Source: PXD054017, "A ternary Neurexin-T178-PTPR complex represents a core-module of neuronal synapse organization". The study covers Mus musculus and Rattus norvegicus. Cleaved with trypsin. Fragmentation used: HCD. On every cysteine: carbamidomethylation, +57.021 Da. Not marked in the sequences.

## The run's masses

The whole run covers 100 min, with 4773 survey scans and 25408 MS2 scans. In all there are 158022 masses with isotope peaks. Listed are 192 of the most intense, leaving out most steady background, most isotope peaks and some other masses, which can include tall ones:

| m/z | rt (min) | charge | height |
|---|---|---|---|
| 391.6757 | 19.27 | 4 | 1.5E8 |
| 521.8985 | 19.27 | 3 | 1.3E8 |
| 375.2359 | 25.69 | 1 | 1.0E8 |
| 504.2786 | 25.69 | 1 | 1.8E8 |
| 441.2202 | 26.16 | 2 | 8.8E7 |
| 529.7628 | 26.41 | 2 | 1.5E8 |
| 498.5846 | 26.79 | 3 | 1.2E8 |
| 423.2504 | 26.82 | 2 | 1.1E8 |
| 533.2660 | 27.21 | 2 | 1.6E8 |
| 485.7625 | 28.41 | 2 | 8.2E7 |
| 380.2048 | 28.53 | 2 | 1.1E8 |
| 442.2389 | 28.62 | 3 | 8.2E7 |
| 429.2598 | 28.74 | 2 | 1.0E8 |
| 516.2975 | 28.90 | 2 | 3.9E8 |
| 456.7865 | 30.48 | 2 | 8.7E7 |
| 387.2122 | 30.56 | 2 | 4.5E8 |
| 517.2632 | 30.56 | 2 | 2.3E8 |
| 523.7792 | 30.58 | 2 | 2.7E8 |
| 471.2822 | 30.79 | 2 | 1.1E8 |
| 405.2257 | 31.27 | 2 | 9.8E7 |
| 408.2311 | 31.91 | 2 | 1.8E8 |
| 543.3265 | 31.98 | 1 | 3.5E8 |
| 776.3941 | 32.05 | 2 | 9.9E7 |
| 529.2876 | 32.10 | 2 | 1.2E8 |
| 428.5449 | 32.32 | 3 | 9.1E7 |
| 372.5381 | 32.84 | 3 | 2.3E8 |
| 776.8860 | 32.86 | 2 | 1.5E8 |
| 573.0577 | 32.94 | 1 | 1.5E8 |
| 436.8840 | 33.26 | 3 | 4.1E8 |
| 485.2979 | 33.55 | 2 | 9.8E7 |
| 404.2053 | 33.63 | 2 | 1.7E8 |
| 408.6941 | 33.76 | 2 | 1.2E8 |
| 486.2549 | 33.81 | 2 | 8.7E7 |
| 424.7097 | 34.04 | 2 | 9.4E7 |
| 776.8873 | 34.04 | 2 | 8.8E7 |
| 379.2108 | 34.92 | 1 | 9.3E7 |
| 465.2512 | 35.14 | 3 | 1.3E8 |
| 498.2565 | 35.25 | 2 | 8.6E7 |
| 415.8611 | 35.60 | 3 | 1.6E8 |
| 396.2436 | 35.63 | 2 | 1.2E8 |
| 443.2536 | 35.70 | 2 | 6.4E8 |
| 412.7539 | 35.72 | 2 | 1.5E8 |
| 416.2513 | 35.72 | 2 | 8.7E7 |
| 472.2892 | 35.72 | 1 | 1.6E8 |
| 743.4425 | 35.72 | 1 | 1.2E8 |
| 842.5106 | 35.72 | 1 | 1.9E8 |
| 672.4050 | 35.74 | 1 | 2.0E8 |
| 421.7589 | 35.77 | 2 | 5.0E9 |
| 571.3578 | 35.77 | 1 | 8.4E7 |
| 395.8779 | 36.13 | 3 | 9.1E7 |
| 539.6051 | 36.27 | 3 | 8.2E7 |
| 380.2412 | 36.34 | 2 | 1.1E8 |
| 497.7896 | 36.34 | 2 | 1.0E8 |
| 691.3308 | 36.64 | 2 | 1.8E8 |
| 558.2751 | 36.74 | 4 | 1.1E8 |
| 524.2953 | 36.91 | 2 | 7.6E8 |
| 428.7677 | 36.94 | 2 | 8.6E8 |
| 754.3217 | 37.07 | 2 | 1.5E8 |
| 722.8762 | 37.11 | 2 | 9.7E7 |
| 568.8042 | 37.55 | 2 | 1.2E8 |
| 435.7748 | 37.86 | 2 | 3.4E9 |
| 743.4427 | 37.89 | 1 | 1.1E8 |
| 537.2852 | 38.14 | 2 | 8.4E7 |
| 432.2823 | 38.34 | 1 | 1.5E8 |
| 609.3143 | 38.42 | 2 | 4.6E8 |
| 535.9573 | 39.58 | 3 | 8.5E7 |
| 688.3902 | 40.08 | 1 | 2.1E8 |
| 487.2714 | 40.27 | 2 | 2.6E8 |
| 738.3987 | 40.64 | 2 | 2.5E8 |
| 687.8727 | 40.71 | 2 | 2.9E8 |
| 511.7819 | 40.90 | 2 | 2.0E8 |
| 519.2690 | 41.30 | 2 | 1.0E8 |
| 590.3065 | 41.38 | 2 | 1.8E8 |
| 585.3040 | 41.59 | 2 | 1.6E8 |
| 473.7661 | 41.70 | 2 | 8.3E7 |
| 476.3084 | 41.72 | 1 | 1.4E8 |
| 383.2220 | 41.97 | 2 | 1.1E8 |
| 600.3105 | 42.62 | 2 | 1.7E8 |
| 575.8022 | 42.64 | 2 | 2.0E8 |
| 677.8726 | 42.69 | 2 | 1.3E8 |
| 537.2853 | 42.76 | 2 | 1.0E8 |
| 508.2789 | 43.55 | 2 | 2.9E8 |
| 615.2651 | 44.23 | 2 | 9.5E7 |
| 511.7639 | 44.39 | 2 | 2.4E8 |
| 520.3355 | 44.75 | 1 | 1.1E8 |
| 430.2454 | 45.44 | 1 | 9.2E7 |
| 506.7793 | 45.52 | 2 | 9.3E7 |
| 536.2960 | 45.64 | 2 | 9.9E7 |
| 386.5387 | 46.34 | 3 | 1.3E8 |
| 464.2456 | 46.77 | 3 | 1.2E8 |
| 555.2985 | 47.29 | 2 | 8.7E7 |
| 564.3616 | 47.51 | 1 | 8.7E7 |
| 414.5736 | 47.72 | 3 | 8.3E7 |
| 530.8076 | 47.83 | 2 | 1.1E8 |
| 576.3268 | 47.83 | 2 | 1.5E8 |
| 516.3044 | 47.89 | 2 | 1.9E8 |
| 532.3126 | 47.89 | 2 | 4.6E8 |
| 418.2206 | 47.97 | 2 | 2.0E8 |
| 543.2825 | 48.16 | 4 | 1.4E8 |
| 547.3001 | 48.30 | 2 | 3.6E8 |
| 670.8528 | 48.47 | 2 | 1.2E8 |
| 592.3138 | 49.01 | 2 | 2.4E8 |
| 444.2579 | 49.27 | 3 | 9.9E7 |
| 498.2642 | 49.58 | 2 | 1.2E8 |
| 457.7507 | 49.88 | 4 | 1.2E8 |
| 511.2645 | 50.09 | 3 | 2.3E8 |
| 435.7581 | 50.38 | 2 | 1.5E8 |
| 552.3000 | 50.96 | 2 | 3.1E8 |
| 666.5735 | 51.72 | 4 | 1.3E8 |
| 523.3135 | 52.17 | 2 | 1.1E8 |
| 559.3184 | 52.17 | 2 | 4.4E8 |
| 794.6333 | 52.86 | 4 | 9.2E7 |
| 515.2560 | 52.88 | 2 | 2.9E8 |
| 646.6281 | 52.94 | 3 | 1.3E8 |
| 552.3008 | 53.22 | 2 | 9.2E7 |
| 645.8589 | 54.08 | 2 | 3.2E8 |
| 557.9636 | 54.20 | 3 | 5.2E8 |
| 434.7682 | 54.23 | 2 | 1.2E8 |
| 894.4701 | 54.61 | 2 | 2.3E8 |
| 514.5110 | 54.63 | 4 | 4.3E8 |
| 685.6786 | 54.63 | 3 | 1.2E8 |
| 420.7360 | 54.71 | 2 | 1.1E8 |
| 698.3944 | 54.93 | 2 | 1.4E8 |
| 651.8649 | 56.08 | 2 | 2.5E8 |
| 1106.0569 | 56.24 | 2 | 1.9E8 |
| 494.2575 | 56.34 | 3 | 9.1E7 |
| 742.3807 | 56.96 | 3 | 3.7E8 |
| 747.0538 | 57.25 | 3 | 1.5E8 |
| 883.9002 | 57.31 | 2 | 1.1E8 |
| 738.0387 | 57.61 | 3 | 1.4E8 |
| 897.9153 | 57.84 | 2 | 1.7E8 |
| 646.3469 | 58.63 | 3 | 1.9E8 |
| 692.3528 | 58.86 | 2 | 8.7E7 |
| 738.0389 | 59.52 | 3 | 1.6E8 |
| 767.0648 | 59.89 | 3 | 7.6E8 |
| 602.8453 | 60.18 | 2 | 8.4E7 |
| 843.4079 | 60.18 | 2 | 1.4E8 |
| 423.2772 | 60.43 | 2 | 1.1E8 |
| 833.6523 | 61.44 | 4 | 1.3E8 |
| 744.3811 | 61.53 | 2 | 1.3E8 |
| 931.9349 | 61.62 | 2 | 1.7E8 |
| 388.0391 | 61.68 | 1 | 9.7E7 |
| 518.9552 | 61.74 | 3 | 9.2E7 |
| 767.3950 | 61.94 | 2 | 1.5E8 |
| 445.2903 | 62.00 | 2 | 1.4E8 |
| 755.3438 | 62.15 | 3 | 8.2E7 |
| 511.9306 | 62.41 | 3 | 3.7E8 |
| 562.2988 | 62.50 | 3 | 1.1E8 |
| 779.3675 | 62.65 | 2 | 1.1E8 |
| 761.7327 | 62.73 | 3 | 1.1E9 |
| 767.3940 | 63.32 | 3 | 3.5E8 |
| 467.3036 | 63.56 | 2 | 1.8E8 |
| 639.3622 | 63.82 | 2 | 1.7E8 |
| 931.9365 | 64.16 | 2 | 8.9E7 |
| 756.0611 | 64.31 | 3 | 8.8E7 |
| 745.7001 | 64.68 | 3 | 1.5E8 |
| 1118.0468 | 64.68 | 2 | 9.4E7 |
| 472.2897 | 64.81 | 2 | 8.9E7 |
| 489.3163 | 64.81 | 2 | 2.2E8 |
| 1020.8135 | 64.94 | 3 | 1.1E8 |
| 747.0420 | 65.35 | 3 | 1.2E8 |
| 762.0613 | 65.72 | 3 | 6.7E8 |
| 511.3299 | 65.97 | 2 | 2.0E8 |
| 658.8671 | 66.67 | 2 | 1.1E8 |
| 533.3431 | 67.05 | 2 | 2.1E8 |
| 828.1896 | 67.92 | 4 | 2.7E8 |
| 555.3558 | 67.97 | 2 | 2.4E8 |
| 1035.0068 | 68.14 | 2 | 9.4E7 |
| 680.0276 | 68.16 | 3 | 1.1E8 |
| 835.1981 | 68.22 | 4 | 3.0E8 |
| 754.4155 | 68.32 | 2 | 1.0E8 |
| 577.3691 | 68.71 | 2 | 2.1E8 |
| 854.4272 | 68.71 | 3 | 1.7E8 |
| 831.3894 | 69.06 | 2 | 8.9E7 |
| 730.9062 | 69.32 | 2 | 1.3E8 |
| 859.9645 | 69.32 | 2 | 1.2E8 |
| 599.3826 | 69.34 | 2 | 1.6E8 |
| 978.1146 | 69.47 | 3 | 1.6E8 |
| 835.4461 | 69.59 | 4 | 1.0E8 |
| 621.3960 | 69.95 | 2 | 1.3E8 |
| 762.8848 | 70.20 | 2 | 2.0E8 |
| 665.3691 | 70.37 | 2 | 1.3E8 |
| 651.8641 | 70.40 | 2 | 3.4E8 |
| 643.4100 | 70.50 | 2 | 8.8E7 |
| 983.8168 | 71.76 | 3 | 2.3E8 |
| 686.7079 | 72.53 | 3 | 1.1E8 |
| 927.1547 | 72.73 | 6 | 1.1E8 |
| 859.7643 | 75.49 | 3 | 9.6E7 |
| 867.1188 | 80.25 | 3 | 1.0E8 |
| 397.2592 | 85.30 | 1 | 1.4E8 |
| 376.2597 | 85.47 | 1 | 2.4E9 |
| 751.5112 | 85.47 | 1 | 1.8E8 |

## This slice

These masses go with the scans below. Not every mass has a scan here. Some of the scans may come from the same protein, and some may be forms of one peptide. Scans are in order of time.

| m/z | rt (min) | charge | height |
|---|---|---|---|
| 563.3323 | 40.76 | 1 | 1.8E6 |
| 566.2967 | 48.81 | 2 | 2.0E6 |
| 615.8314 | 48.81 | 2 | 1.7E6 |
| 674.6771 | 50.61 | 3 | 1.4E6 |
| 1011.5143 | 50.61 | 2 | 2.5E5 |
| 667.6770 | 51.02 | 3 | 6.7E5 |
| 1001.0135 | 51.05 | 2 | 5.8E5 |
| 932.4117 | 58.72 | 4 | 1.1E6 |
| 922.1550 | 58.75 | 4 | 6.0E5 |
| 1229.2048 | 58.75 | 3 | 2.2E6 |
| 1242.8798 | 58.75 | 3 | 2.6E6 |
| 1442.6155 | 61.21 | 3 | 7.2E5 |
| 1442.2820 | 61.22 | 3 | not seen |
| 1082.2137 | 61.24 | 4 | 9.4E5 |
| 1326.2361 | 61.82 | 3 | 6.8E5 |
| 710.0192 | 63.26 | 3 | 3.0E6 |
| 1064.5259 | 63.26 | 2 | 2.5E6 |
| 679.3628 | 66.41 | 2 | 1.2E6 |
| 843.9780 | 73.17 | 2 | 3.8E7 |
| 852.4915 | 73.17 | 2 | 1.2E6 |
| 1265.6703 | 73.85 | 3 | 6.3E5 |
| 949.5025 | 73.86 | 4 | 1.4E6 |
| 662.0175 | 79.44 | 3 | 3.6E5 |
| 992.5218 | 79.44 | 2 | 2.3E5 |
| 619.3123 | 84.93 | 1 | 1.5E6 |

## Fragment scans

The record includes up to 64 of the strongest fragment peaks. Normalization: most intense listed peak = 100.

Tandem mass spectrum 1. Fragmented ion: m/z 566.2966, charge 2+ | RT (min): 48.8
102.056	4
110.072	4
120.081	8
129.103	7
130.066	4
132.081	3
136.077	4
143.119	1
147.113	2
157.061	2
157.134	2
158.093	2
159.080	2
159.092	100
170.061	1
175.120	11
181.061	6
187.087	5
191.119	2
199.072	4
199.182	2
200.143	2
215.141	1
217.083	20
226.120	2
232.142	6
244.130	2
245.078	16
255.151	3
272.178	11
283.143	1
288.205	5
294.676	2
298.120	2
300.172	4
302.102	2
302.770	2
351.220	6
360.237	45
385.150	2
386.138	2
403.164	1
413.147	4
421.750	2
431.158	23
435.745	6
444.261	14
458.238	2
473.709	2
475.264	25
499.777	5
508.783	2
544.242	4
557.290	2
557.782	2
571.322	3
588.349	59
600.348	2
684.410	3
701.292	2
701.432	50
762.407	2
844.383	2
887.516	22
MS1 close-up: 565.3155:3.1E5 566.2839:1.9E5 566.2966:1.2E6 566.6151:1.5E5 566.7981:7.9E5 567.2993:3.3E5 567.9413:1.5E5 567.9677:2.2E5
Call: DEWLLDKGR [0.99]
Annotated peaks: immonium E (102.056) | y1-NH3 (158.093) | immonium W (159.092) | y1 (175.120) | a2 (217.083) | y2 (232.142) | DK internal (244.130) | b2 (245.078) | WL-CO internal (272.178) | y5++ (294.676) | WL internal (300.172) | y6++ (351.220) | y3 (360.237) | a3 (403.164) | b3-H2O (413.147) | b3 (431.158) | y7-NH3++ (435.745) | y7++ (444.261) | y4-NH3 (458.238) | y4 (475.264) | y8-H2O++ (499.777) | y8++ (508.783) | b4 (544.242) | parent-H2O++ (557.290) | parent-NH3++ (557.782) | y5-NH3 (571.322) | y5 (588.349) | y6-NH3 (684.410) | y6 (701.432) | y7 (887.516)

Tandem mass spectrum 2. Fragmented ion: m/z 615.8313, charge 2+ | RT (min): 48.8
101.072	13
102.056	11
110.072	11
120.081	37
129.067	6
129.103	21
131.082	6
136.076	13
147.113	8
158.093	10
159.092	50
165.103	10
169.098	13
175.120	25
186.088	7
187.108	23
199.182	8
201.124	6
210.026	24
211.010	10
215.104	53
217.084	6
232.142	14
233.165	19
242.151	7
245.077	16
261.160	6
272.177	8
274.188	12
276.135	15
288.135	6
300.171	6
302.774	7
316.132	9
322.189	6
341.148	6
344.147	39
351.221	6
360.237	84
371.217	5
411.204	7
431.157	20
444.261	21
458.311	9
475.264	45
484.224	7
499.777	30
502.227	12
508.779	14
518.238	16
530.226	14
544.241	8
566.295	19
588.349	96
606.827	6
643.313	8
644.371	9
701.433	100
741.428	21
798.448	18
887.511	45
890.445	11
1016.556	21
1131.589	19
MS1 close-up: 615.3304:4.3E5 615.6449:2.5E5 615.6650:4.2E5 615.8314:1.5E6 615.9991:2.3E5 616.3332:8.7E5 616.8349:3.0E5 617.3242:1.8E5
Against scan 1, this peptide measures about 99.07 Da heavier. The two peak together, so the shorter may have broken off the longer in the ion source. Recurring here: scan 1's y3, y4, y5, y6, y6++, y7, y7++ and y8++. Shifted by that mass: scan 1's b2 to 344.147 (b3 here), b3 to 530.226 (b4 here), b4 to 643.313 (b5 here).
Call: VDEWLLDKGR [0.99]
Annotated peaks: immonium E (102.056) | y1-NH3 (158.093) | immonium W (159.092) | y1 (175.120) | a2 (187.108) | b2 (215.104) | DE-CO internal (217.084) | y2 (232.142) | DE internal (245.077) | WL-CO internal (272.177) | EW-CO internal (288.135) | WL internal (300.171) | EW internal (316.132) | b3 (344.147) | y6++ (351.221) | y3 (360.237) | DEW internal (431.157) | y7++ (444.261) | y4 (475.264) | y8-H2O++ (499.777) | y8++ (508.779) | b4 (530.226) | DEWL internal (544.241) | y9++ (566.295) | y5 (588.349) | parent-H2O++ (606.827) | b5 (643.313) | y6 (701.433) | y7 (887.511) | y8 (1016.556) | y9 (1131.589)

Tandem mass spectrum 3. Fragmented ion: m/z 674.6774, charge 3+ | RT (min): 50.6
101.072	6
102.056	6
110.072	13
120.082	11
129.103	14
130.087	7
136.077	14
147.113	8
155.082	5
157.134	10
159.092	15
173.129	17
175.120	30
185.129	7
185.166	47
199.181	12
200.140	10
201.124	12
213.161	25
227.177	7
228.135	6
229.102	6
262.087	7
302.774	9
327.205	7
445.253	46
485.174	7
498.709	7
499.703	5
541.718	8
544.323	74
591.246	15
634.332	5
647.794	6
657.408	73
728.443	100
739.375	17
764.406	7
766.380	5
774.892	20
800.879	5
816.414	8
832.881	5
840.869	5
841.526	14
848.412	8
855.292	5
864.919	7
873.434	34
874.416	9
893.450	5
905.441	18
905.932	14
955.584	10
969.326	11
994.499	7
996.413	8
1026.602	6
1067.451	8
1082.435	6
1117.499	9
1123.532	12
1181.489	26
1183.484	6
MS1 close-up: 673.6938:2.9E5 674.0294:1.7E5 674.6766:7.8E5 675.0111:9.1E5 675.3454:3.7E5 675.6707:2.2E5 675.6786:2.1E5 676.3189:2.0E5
Call: VLNM(ox)AAENDANIAIVGNVR with a sodium ion in place of a proton (+21.982 Da) (unlocalised) [0.90]
Annotated peaks: IA-CO internal (157.134) | y1 (175.120) | IA internal (185.129) | a2 (185.166) | LN-CO internal (200.140) | b2 (213.161) | LN internal (228.135) | NM(ox) internal (262.087) | b3 (327.205) | y4 (445.253) | y5 (544.323) | y6 (657.408) | y7 (728.443) | y14++ (739.375) | y15-NH3++ (766.380) | y15++ (774.892) | y16-CH4SO++ (816.414) | y8 (841.526) | y16++ (848.412) | y17-CH4SO++ (873.434) | y17++ (905.441) | y9 (955.584) | b9 (996.413) | y10 (1026.602) | b10 (1067.451) | b11-CH4SO (1117.499) | b11 (1181.489)

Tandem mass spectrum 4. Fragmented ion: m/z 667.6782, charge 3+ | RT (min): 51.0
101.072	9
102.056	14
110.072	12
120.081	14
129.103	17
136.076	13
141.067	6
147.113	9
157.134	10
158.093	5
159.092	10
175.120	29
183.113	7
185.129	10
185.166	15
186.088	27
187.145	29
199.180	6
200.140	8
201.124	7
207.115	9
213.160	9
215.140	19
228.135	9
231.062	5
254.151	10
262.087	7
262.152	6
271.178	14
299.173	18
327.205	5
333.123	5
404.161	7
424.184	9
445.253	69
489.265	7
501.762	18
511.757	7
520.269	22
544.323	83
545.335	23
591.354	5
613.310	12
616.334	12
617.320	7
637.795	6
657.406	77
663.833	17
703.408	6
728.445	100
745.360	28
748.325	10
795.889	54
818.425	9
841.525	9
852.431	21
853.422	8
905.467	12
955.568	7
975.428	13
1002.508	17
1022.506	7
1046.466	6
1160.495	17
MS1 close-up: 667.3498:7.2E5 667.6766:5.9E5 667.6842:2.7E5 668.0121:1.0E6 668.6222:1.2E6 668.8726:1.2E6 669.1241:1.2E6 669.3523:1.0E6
Relative to scan 3, this peptide measures about 21.00 Da lighter. Recurring here: that scan's b3, y1, y4, y5, y6, y7, y8 and y9. Moved by the same mass: scan 3's b9 to 975.428, b10 to 1046.466, b11 to 1160.495.
Call: VLNM(ox)AAEN(deam)DANIAIVGNVR [0.90]
Annotated peaks: immonium E (102.056) | IA-CO internal (157.134) | y1-NH3 (158.093) | y1 (175.120) | IA internal (185.129) | a2 (185.166) | AN internal (186.088) | LN-CO internal (200.140) | b2 (213.160) | LN internal (228.135) | N(deam)D internal (231.062) | NM(ox) internal (262.087) | ANI internal (299.173) | b3 (327.205) | NM(ox)A internal (333.123) | NM(ox)AA internal (404.161) | y4 (445.253) | y5 (544.323) | y6 (657.406) | y7 (728.445) | b7 (745.360) | y8 (841.525) | y9 (955.568) | b9 (975.428) | b10 (1046.466) | b11 (1160.495)

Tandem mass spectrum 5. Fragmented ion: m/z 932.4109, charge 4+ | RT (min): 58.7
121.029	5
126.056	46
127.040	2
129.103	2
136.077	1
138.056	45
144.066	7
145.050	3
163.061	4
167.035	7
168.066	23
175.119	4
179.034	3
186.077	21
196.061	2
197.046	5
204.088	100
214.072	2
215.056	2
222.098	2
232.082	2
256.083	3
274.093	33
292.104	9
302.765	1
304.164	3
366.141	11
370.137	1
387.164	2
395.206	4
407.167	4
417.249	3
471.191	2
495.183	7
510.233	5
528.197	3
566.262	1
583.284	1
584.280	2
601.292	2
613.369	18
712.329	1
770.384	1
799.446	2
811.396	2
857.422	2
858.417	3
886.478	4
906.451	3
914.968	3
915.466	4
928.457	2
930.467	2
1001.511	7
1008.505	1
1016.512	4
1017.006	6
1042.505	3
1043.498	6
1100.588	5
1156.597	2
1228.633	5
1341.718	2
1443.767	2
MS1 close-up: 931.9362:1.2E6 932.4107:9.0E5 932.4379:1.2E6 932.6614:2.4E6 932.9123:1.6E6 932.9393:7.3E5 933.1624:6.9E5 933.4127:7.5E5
Call: SGGNATLQVDSWPVIER with an N-glycan of about 1898 Da, composition not settled [0.90]
Annotated peaks: oxonium HexNAc fragment (138.056) | oxonium HexNAc fragment (144.066) | oxonium HexNAc-2H2O (168.066) | y1 (175.119) | oxonium HexNAc-H2O (186.077) | oxonium HexNAc (204.088) | oxonium NeuAc-H2O (274.093) | oxonium NeuAc (292.104) | y2 (304.164) | oxonium HexHexNAc (366.141) | b5-NH3 (370.137) | b5 (387.164) | y3 (417.249) | b6-NH3 (471.191) | oxonium Hex2HexNAc (528.197) | b7-H2O (583.284) | b7 (601.292) | y5 (613.369) | b8-NH3 (712.329) | y6 (799.446) | b9-NH3 (811.396) | y7 (886.478) | Y0++ (914.968) | Y0++ iso1 (915.466) | y8 (1001.511) | Y1++ (1016.512) | Y1++ iso1 (1017.006) | y9 (1100.588) | y10 (1228.633) | y11 (1341.718)

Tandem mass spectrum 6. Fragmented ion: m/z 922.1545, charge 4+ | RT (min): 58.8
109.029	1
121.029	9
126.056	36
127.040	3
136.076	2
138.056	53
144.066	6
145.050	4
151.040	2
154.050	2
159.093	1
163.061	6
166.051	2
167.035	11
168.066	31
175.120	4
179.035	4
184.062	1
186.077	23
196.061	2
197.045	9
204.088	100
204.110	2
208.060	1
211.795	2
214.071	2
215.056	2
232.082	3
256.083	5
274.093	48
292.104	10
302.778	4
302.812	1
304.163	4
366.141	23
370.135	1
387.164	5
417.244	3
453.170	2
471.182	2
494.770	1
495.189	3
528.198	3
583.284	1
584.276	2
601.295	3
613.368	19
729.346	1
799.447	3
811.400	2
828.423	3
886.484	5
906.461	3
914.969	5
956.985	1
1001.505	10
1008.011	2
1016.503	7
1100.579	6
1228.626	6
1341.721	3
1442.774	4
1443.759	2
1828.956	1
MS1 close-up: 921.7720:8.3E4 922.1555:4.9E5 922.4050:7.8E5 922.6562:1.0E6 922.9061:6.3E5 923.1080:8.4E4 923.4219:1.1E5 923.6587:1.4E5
Call: SGGNATLQVDSWPVIER plus an N-glycan near 1857 Da; its composition is open [0.90]
Annotated peaks: oxonium HexNAc fragment (138.056) | oxonium HexNAc fragment (144.066) | immonium W (159.093) | oxonium HexNAc-2H2O (168.066) | y1 (175.120) | oxonium HexNAc-H2O (186.077) | oxonium HexNAc (204.088) | oxonium NeuAc-H2O (274.093) | oxonium NeuAc (292.104) | y2 (304.163) | oxonium HexHexNAc (366.141) | b5-NH3 (370.135) | b5 (387.164) | y3 (417.244) | b6-NH3 (471.182) | oxonium Hex2HexNAc (528.198) | b7-H2O (583.284) | b7-NH3 (584.276) | b7 (601.295) | y5 (613.368) | b8 (729.346) | y6 (799.447) | b9-NH3 (811.400) | b9 (828.423) | y7 (886.484) | Y0++ (914.969) | y8 (1001.505) | Y1++ (1016.503) | y9 (1100.579) | y10 (1228.626) | y11 (1341.721) | y12 (1442.774)

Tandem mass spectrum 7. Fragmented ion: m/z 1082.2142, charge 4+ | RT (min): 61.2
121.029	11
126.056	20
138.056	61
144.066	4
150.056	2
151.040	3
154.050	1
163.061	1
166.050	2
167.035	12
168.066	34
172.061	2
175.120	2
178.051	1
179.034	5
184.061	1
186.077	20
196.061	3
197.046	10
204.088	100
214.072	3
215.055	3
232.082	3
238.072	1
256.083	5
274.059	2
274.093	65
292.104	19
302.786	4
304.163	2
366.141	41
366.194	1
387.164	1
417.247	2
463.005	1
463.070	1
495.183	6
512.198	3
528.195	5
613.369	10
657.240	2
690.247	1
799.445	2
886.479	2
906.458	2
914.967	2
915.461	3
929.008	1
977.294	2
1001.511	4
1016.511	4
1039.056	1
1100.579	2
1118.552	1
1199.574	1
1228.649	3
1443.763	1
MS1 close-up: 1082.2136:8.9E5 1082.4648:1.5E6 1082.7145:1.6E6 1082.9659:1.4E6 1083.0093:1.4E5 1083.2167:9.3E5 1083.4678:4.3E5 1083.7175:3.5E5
Call: SGGNATLQVDSWPVIER carrying about 2497 Da of N-glycan of unsettled composition [0.90]
Annotated peaks: oxonium HexNAc fragment (138.056) | oxonium HexNAc fragment (144.066) | oxonium HexNAc-2H2O (168.066) | y1 (175.120) | oxonium HexNAc-H2O (186.077) | oxonium HexNAc (204.088) | y2 (304.163) | oxonium HexHexNAc (366.141) | b5 (387.164) | y3 (417.247) | oxonium HexHexNAcFuc (512.198) | oxonium Hex2HexNAc (528.195) | y5 (613.369) | y6 (799.445) | y7 (886.479) | Y0++ (914.967) | Y0++ iso1 (915.461) | y8 (1001.511) | Y1++ (1016.511) | y9 (1100.579) | y10 (1228.649)

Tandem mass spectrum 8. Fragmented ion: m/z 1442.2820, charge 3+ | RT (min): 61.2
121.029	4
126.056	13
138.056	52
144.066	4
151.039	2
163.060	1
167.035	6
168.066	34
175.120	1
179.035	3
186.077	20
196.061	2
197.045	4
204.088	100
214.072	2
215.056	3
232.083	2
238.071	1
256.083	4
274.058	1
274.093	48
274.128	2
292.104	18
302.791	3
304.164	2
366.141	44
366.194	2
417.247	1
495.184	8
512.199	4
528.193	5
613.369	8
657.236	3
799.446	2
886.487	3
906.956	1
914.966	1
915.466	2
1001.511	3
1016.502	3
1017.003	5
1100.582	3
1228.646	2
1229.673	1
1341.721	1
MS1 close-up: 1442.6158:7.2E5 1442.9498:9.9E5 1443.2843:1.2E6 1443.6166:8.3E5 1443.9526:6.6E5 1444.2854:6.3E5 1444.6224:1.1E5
Call: SGGNATLQVDSWPVIER, glycosylated (about 2496 Da of glycan, composition uncertain) [0.90]
Annotated peaks: oxonium HexNAc fragment (138.056) | oxonium HexNAc fragment (144.066) | oxonium HexNAc-2H2O (168.066) | y1 (175.120) | oxonium HexNAc-H2O (186.077) | oxonium HexNAc (204.088) | oxonium NeuAc-H2O (274.093) | oxonium NeuAc (292.104) | y2 (304.164) | oxonium HexHexNAc (366.141) | y3 (417.247) | oxonium Hex2HexNAc (528.193) | y5 (613.369) | oxonium HexHexNAcNeuAc (657.236) | y6 (799.446) | y7 (886.487) | Y0++ (914.966) | Y0++ iso1 (915.466) | y8 (1001.511) | Y1++ (1016.502) | Y1++ iso1 (1017.003) | y9 (1100.582) | y10 (1228.646) | y11 (1341.721)

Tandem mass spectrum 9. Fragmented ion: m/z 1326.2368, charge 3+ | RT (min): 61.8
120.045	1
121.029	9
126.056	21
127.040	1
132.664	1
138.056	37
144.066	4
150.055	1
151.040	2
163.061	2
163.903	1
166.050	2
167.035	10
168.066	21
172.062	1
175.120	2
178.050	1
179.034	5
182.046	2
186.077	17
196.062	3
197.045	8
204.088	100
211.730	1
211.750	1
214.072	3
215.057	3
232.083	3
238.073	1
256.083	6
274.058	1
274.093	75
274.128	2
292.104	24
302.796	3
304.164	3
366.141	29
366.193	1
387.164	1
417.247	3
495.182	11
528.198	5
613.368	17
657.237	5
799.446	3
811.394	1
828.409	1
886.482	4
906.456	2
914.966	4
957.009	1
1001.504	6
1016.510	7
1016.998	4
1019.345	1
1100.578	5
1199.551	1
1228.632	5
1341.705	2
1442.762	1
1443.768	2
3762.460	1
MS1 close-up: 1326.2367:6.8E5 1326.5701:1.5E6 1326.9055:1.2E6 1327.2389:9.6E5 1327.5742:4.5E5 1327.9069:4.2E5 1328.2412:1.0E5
Call: SGGNATLQVDSWPVIER with an N-glycan of about 2148 Da, composition not settled [0.90]
Annotated peaks: oxonium HexNAc fragment (138.056) | oxonium HexNAc fragment (144.066) | oxonium HexNAc-2H2O (168.066) | y1 (175.120) | oxonium HexNAc-H2O (186.077) | oxonium HexNAc (204.088) | oxonium NeuAc-H2O (274.093) | oxonium NeuAc (292.104) | y2 (304.164) | oxonium HexHexNAc (366.141) | b5 (387.164) | y3 (417.247) | oxonium Hex2HexNAc (528.198) | y5 (613.368) | oxonium HexHexNAcNeuAc (657.237) | y6 (799.446) | b9-NH3 (811.394) | b9 (828.409) | y7 (886.482) | Y0++ (914.966) | y8 (1001.504) | Y1++ (1016.510) | y9 (1100.578) | b12-NH3 (1199.551) | y10 (1228.632) | y11 (1341.705) | y12 (1442.762) | y12 iso1 (1443.768)

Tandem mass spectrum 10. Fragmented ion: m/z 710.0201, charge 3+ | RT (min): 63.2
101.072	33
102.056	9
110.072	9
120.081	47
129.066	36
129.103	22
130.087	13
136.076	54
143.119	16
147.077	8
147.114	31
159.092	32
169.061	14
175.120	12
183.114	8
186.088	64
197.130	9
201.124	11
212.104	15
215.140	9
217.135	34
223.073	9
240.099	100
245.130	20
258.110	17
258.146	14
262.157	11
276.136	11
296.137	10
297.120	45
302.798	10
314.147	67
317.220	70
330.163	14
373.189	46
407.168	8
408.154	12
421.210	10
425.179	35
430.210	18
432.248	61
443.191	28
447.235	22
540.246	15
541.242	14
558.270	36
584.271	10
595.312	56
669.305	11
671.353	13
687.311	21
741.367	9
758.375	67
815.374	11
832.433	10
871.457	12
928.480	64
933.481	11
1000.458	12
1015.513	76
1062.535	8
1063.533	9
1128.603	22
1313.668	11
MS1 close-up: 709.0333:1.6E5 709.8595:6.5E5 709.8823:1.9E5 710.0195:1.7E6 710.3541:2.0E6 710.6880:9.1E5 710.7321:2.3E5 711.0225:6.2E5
Call: EQGQPFQGQLSGLYYN(deam)GLK [0.99]
Annotated peaks: immonium Q (101.072) | a1 (102.056) | immonium F (120.081) | y1-H2O (129.103) | y1-NH3 (130.087) | immonium Y (136.076) | y1 (147.114) | LS-H2O internal (183.114) | QG internal (186.088) | LS internal (201.124) | PF-CO internal (217.135) | b2-H2O (240.099) | PF internal (245.130) | b2 (258.110) | LSG internal (258.146) | FQ internal (276.136) | b3-H2O (297.120) | QGQ internal (314.147) | y3 (317.220) | QPF internal (373.189) | SGLY internal (421.210) | b4-H2O (425.179) | GQPF internal (430.210) | y4 (432.248) | b4 (443.191) | b5 (540.246) | PFQGQ internal (558.270) | y5 (595.312) | b6-H2O (669.305) | PFQGQL internal (671.353) | b6 (687.311) | y6 (758.375) | b7 (815.374) | y7 (871.457) | y8 (928.480) | b9 (1000.458) | y9 (1015.513) | y10 (1128.603) | y12 (1313.668)

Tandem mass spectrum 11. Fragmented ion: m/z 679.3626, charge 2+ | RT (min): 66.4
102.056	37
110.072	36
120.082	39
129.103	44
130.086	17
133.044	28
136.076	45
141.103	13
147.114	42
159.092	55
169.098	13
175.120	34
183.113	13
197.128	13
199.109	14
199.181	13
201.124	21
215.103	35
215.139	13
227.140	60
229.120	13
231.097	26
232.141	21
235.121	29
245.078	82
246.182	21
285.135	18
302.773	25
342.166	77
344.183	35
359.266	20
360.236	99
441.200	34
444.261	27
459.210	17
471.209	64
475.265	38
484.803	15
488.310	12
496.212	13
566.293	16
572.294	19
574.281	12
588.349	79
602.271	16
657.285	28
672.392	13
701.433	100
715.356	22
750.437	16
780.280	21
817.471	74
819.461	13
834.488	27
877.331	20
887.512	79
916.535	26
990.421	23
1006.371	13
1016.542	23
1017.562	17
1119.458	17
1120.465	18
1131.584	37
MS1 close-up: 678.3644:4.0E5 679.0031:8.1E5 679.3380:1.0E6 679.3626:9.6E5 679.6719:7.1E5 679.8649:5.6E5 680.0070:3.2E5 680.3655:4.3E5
Against scan 2, the neutral mass is about 127.06 Da heavier. Shared peaks include that scan's y3, y4, y5, y6, y7, y7++, y9 and y9++. Shifted by that mass: that scan's b2 to 342.166 (b3 here), b3 to 471.209 (b4 here), b4 to 657.285 (b5 here).
Call: (fo)-VVDEWLLDKGR [0.85]; anything else [0.15]
Annotated peaks: immonium E (102.056) | immonium W (159.092) | y1 (175.120) | LD-CO internal (201.124) | VD internal (215.103) | b2 (227.140) | LD internal (229.120) | y2 (232.141) | DE internal (245.078) | b3 (342.166) | y3 (360.236) | y7++ (444.261) | b4 (471.209) | y4 (475.265) | y9++ (566.293) | y5 (588.349) | b5 (657.285) | y6 (701.433) | y7 (887.512) | y9 (1131.584)

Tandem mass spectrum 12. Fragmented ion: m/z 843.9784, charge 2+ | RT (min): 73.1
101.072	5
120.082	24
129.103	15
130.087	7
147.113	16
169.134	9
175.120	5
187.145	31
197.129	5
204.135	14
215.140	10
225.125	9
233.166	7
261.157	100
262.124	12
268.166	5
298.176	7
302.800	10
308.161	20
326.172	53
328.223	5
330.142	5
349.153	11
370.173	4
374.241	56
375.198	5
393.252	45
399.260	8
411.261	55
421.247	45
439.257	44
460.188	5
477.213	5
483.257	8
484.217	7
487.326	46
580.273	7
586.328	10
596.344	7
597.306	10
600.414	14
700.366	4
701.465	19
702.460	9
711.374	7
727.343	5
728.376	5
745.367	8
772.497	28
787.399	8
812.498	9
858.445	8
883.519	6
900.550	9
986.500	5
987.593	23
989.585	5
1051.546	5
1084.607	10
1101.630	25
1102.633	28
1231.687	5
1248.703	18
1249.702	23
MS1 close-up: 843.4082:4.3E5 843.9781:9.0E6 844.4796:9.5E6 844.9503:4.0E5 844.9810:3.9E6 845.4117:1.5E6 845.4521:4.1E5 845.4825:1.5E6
Call: (pyro)-QLTIFNSQATIIIGGK [0.99]
Annotated peaks: immonium Q (101.072) | immonium F (120.082) | y1-H2O (129.103) | y1-NH3 (130.087) | y1 (147.113) | LT-CO internal (187.145) | a2 (197.129) | y2 (204.135) | LT internal (215.140) | b2 (225.125) | y3 (261.157) | a3 (298.176) | b3-H2O (308.161) | b3 (326.172) | LTI internal (328.223) | NSQ internal (330.142) | FNS internal (349.153) | y4 (374.241) | ATII internal (399.260) | a4 (411.261) | b4-H2O (421.247) | b4 (439.257) | FNSQ internal (477.213) | y5 (487.326) | b5 (586.328) | y6 (600.414) | b6 (700.366) | y7 (701.465) | y8 (772.497) | b7 (787.399) | y9 (900.550) | b9 (986.500) | y10 (987.593) | y11-NH3 (1084.607) | y11 (1101.630) | y11 iso1 (1102.633) | y12 (1248.703) | y12 iso1 (1249.702)

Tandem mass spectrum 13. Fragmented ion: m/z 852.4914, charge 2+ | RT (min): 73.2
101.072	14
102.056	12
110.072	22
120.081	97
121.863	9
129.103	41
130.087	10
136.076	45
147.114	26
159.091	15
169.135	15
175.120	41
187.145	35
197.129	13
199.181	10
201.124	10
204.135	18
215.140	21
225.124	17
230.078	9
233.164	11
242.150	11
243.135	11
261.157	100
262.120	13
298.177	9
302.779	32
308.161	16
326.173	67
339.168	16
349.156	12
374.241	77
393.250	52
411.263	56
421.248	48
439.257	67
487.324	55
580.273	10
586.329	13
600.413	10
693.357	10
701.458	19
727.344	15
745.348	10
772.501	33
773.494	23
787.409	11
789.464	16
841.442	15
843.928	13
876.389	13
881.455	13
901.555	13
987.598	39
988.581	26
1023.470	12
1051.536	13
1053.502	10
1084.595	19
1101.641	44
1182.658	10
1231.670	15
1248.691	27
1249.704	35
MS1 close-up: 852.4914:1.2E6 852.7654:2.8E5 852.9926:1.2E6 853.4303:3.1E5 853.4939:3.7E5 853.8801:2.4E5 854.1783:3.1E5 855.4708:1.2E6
Relative to scan 12, this peptide measures about 17.03 Da heavier. Shared peaks include that scan's y4, y5, y6, y7, y8, y10, y11 and y12. Shifted by that mass: scan 12's b2 to 242.150.
Call: QLTIFNSQATIIIGGK [0.99]
Annotated peaks: a1 (101.072) | immonium F (120.081) | y1-H2O (129.103) | y1-NH3 (130.087) | y1 (147.114) | LT-CO internal (187.145) | LT-H2O internal (197.129) | y2 (204.135) | LT internal (215.140) | b2-NH3 (225.124) | b2 (242.150) | y3 (261.157) | FN internal (262.120) | b3-NH3 (326.173) | y4 (374.241) | b4-NH3 (439.257) | y5 (487.324) | b5-NH3 (586.329) | y6 (600.413) | y7 (701.458) | y8 (772.501) | b7-NH3 (787.409) | y10 (987.598) | y11-NH3 (1084.595) | y11 (1101.641) | y12-NH3 (1231.670) | y12 (1248.691) | y12 iso1 (1249.704)

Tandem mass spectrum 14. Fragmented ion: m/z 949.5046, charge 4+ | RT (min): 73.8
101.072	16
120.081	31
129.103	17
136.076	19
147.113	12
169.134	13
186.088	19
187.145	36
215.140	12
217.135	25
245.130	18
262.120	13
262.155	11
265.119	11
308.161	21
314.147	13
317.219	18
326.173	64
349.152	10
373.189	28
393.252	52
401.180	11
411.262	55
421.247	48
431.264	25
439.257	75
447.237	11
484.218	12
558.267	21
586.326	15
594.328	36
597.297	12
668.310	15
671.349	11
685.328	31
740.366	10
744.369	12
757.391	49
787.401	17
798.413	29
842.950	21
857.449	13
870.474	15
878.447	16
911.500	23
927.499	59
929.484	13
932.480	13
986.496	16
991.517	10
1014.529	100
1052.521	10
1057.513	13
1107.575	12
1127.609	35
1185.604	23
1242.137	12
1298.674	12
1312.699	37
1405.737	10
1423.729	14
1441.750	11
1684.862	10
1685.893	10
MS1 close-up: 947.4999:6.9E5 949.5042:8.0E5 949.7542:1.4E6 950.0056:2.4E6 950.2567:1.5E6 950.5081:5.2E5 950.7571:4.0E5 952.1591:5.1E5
Compared with scan 12, this peptide measures about 2108.05 Da heavier. The peaks in common include that scan's b3, b4, b5, b7, b9 and y1.
Call: (pyro)-QLTIFNSQATIIIGGKEQGQPFQGQLSGLYYNGLK [0.90]
Annotated peaks: immonium Q (101.072) | immonium F (120.081) | y1-H2O (129.103) | immonium Y (136.076) | y1 (147.113) | QG internal (186.088) | LT-CO internal (187.145) | LT internal (215.140) | PF-CO internal (217.135) | PF internal (245.130) | FN internal (262.120) | b3-H2O (308.161) | QGQ internal (314.147) | y3 (317.219) | b3 (326.173) | FNS internal (349.152) | QPF internal (373.189) | NSQA internal (401.180) | a4 (411.262) | b4-H2O (421.247) | y4 (431.264) | b4 (439.257) | PFQGQ internal (558.267) | b5 (586.326) | y5 (594.328) | PFQGQL internal (671.349) | y6-NH3 (740.366) | y6 (757.391) | b7 (787.401) | y15++ (842.950) | y7 (870.474) | y8 (927.499) | b9 (986.496) | y9 (1014.529) | y10 (1127.609) | y12 (1312.699) | y13-NH3 (1423.729) | y15 (1684.862)

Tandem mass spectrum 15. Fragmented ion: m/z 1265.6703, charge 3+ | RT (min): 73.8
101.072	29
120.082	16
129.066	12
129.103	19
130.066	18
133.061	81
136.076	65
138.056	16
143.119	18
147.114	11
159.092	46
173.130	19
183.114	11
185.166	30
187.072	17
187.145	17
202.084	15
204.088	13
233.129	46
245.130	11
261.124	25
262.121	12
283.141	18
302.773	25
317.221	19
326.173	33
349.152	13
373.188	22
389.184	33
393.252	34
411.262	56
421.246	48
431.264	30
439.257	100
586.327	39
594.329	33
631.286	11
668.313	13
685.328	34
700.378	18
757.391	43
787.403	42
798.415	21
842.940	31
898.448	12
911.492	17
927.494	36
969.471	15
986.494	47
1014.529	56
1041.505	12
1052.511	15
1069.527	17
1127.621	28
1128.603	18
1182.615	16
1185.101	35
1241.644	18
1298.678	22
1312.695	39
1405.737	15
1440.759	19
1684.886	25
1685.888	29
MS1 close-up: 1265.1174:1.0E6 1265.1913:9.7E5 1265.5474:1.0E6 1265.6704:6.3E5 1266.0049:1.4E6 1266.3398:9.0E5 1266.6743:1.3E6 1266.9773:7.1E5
Same neutral mass as scan 14, in a different charge state and at about the same time. The peaks in common include that scan's y5, y6, y8, y9, y10, y12, y15 and y15++.
Call: (pyro)-QLTIFNSQATIIIGGKEQGQPFQGQLSGLYYNGLK [0.99]
Annotated peaks: immonium Q (101.072) | immonium F (120.082) | y1-H2O (129.103) | immonium Y (136.076) | y1 (147.114) | NS internal (202.084) | PF internal (245.130) | FN internal (262.121) | GQP internal (283.141) | y3 (317.221) | b3 (326.173) | FNS internal (349.152) | QPF internal (373.188) | a4 (411.262) | b4-H2O (421.246) | y4 (431.264) | b4 (439.257) | b5 (586.327) | y5 (594.329) | b6 (700.378) | y6 (757.391) | b7 (787.403) | y15++ (842.940) | b8-NH3 (898.448) | y8 (927.494) | b9-NH3 (969.471) | b9 (986.494) | y9 (1014.529) | b10-H2O (1069.527) | y10 (1127.621) | b11-H2O (1182.615) | y22++ (1185.101) | y23++ (1241.644) | y12 (1312.695) | y13 (1440.759) | y15 (1684.886) | y15 iso1 (1685.888)

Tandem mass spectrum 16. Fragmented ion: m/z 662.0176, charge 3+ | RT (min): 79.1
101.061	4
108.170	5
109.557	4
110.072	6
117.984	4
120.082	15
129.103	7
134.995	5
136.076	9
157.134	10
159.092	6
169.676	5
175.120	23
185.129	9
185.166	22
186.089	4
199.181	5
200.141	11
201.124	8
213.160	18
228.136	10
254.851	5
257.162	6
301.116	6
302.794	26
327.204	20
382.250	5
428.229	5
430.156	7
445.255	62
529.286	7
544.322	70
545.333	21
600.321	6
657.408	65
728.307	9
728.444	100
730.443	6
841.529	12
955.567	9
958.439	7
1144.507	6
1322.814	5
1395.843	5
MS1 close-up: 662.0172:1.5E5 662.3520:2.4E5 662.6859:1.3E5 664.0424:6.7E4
Compared with scan 4, the neutral mass is about 16.98 Da lighter. Recurring here: scan 4's b3, y1, y4, y5, y6, y7, y8 and y9. Moved by the same mass: that scan's b9 to 958.439.
Call: VLNMAAENDANIAIVGNVR [0.99]
Annotated peaks: IA-CO internal (157.134) | y1 (175.120) | IA internal (185.129) | a2 (185.166) | AN internal (186.089) | LN-CO internal (200.141) | b2 (213.160) | LN internal (228.136) | y2-NH3 (257.162) | NDA internal (301.116) | b3 (327.204) | y4-NH3 (428.229) | AEND internal (430.156) | y4 (445.255) | b5 (529.286) | y5 (544.322) | b6 (600.321) | y6 (657.408) | y7 (728.444) | y8 (841.529) | y9 (955.567) | b9 (958.439)

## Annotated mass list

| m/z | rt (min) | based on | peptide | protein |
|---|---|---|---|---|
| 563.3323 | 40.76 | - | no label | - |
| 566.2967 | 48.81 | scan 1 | DEWLLDKGR | Nrxn1 (or a close relative) |
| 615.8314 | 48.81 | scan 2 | VDEWLLDKGR | Nrxn1 (or a close relative) |
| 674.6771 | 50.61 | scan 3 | VLNM(ox)AAENDANIAIVGNVR and a sodium ion in place of a proton (+21.982 Da), position not fixed by the fragments | Nrxn1 |
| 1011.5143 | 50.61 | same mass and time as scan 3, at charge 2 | VLNM(ox)AAENDANIAIVGNVR + a sodium ion in place of a proton (+21.982 Da) (site open) | Nrxn1 |
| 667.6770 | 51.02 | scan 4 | VLNM(ox)AAEN(deam)DANIAIVGNVR | Nrxn1 |
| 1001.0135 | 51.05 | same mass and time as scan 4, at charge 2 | VLNM(ox)AAEN(deam)DANIAIVGNVR | Nrxn1 |
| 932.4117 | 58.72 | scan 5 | SGGNATLQVDSWPVIER with an N-glycan of about 1898 Da, composition not settled | Nrxn1 |
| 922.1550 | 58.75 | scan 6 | SGGNATLQVDSWPVIER carrying about 1857 Da of N-glycan of unsettled composition | Nrxn1 |
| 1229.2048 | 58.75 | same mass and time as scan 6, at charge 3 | SGGNATLQVDSWPVIER carrying about 1857 Da of N-glycan of unsettled composition | Nrxn1 |
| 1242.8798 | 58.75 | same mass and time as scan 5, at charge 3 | SGGNATLQVDSWPVIER, glycosylated (about 1898 Da of glycan, composition uncertain) | Nrxn1 |
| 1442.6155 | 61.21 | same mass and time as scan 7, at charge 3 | SGGNATLQVDSWPVIER carrying about 2497 Da of N-glycan of unsettled composition | Nrxn1 |
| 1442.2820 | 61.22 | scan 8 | SGGNATLQVDSWPVIER carrying about 2496 Da of N-glycan of unsettled composition | Nrxn1 |
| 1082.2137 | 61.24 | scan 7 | SGGNATLQVDSWPVIER plus an N-glycan near 2497 Da; its composition is open | Nrxn1 |
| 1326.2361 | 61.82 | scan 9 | SGGNATLQVDSWPVIER with an N-glycan of about 2148 Da, composition not settled | Nrxn1 |
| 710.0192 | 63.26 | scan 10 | EQGQPFQGQLSGLYYN(deam)GLK | Nrxn1 |
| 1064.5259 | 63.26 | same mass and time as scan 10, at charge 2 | EQGQPFQGQLSGLYYN(deam)GLK | Nrxn1 |
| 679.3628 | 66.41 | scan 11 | (fo)-VVDEWLLDKGR | Nrxn1 (or a close relative) |
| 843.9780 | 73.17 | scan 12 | (pyro)-QLTIFNSQATIIIGGK | Nrxn1 |
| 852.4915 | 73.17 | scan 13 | QLTIFNSQATIIIGGK | Nrxn1 |
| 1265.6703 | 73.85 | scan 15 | (pyro)-QLTIFNSQATIIIGGKEQGQPFQGQLSGLYYNGLK | Nrxn1 |
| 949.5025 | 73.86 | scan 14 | (pyro)-QLTIFNSQATIIIGGKEQGQPFQGQLSGLYYNGLK | Nrxn1 |
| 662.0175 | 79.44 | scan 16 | VLNMAAENDANIAIVGNVR | Nrxn1 |
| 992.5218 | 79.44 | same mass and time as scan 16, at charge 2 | VLNMAAENDANIAIVGNVR | Nrxn1 |
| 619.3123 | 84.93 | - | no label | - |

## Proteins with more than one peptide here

- Scans 1, 2, 3, 4, 5, 6, 7, 8, 9, 10, 11, 12, 13, 14, 15 and 16: 8 peptides of Neurexin-1 (Nrxn1, Q63372, Rattus norvegicus). These scans cover residues 1243-1259 and 1284-1348 of its 1530 residues. 3 of the peptides could also come from a close relative.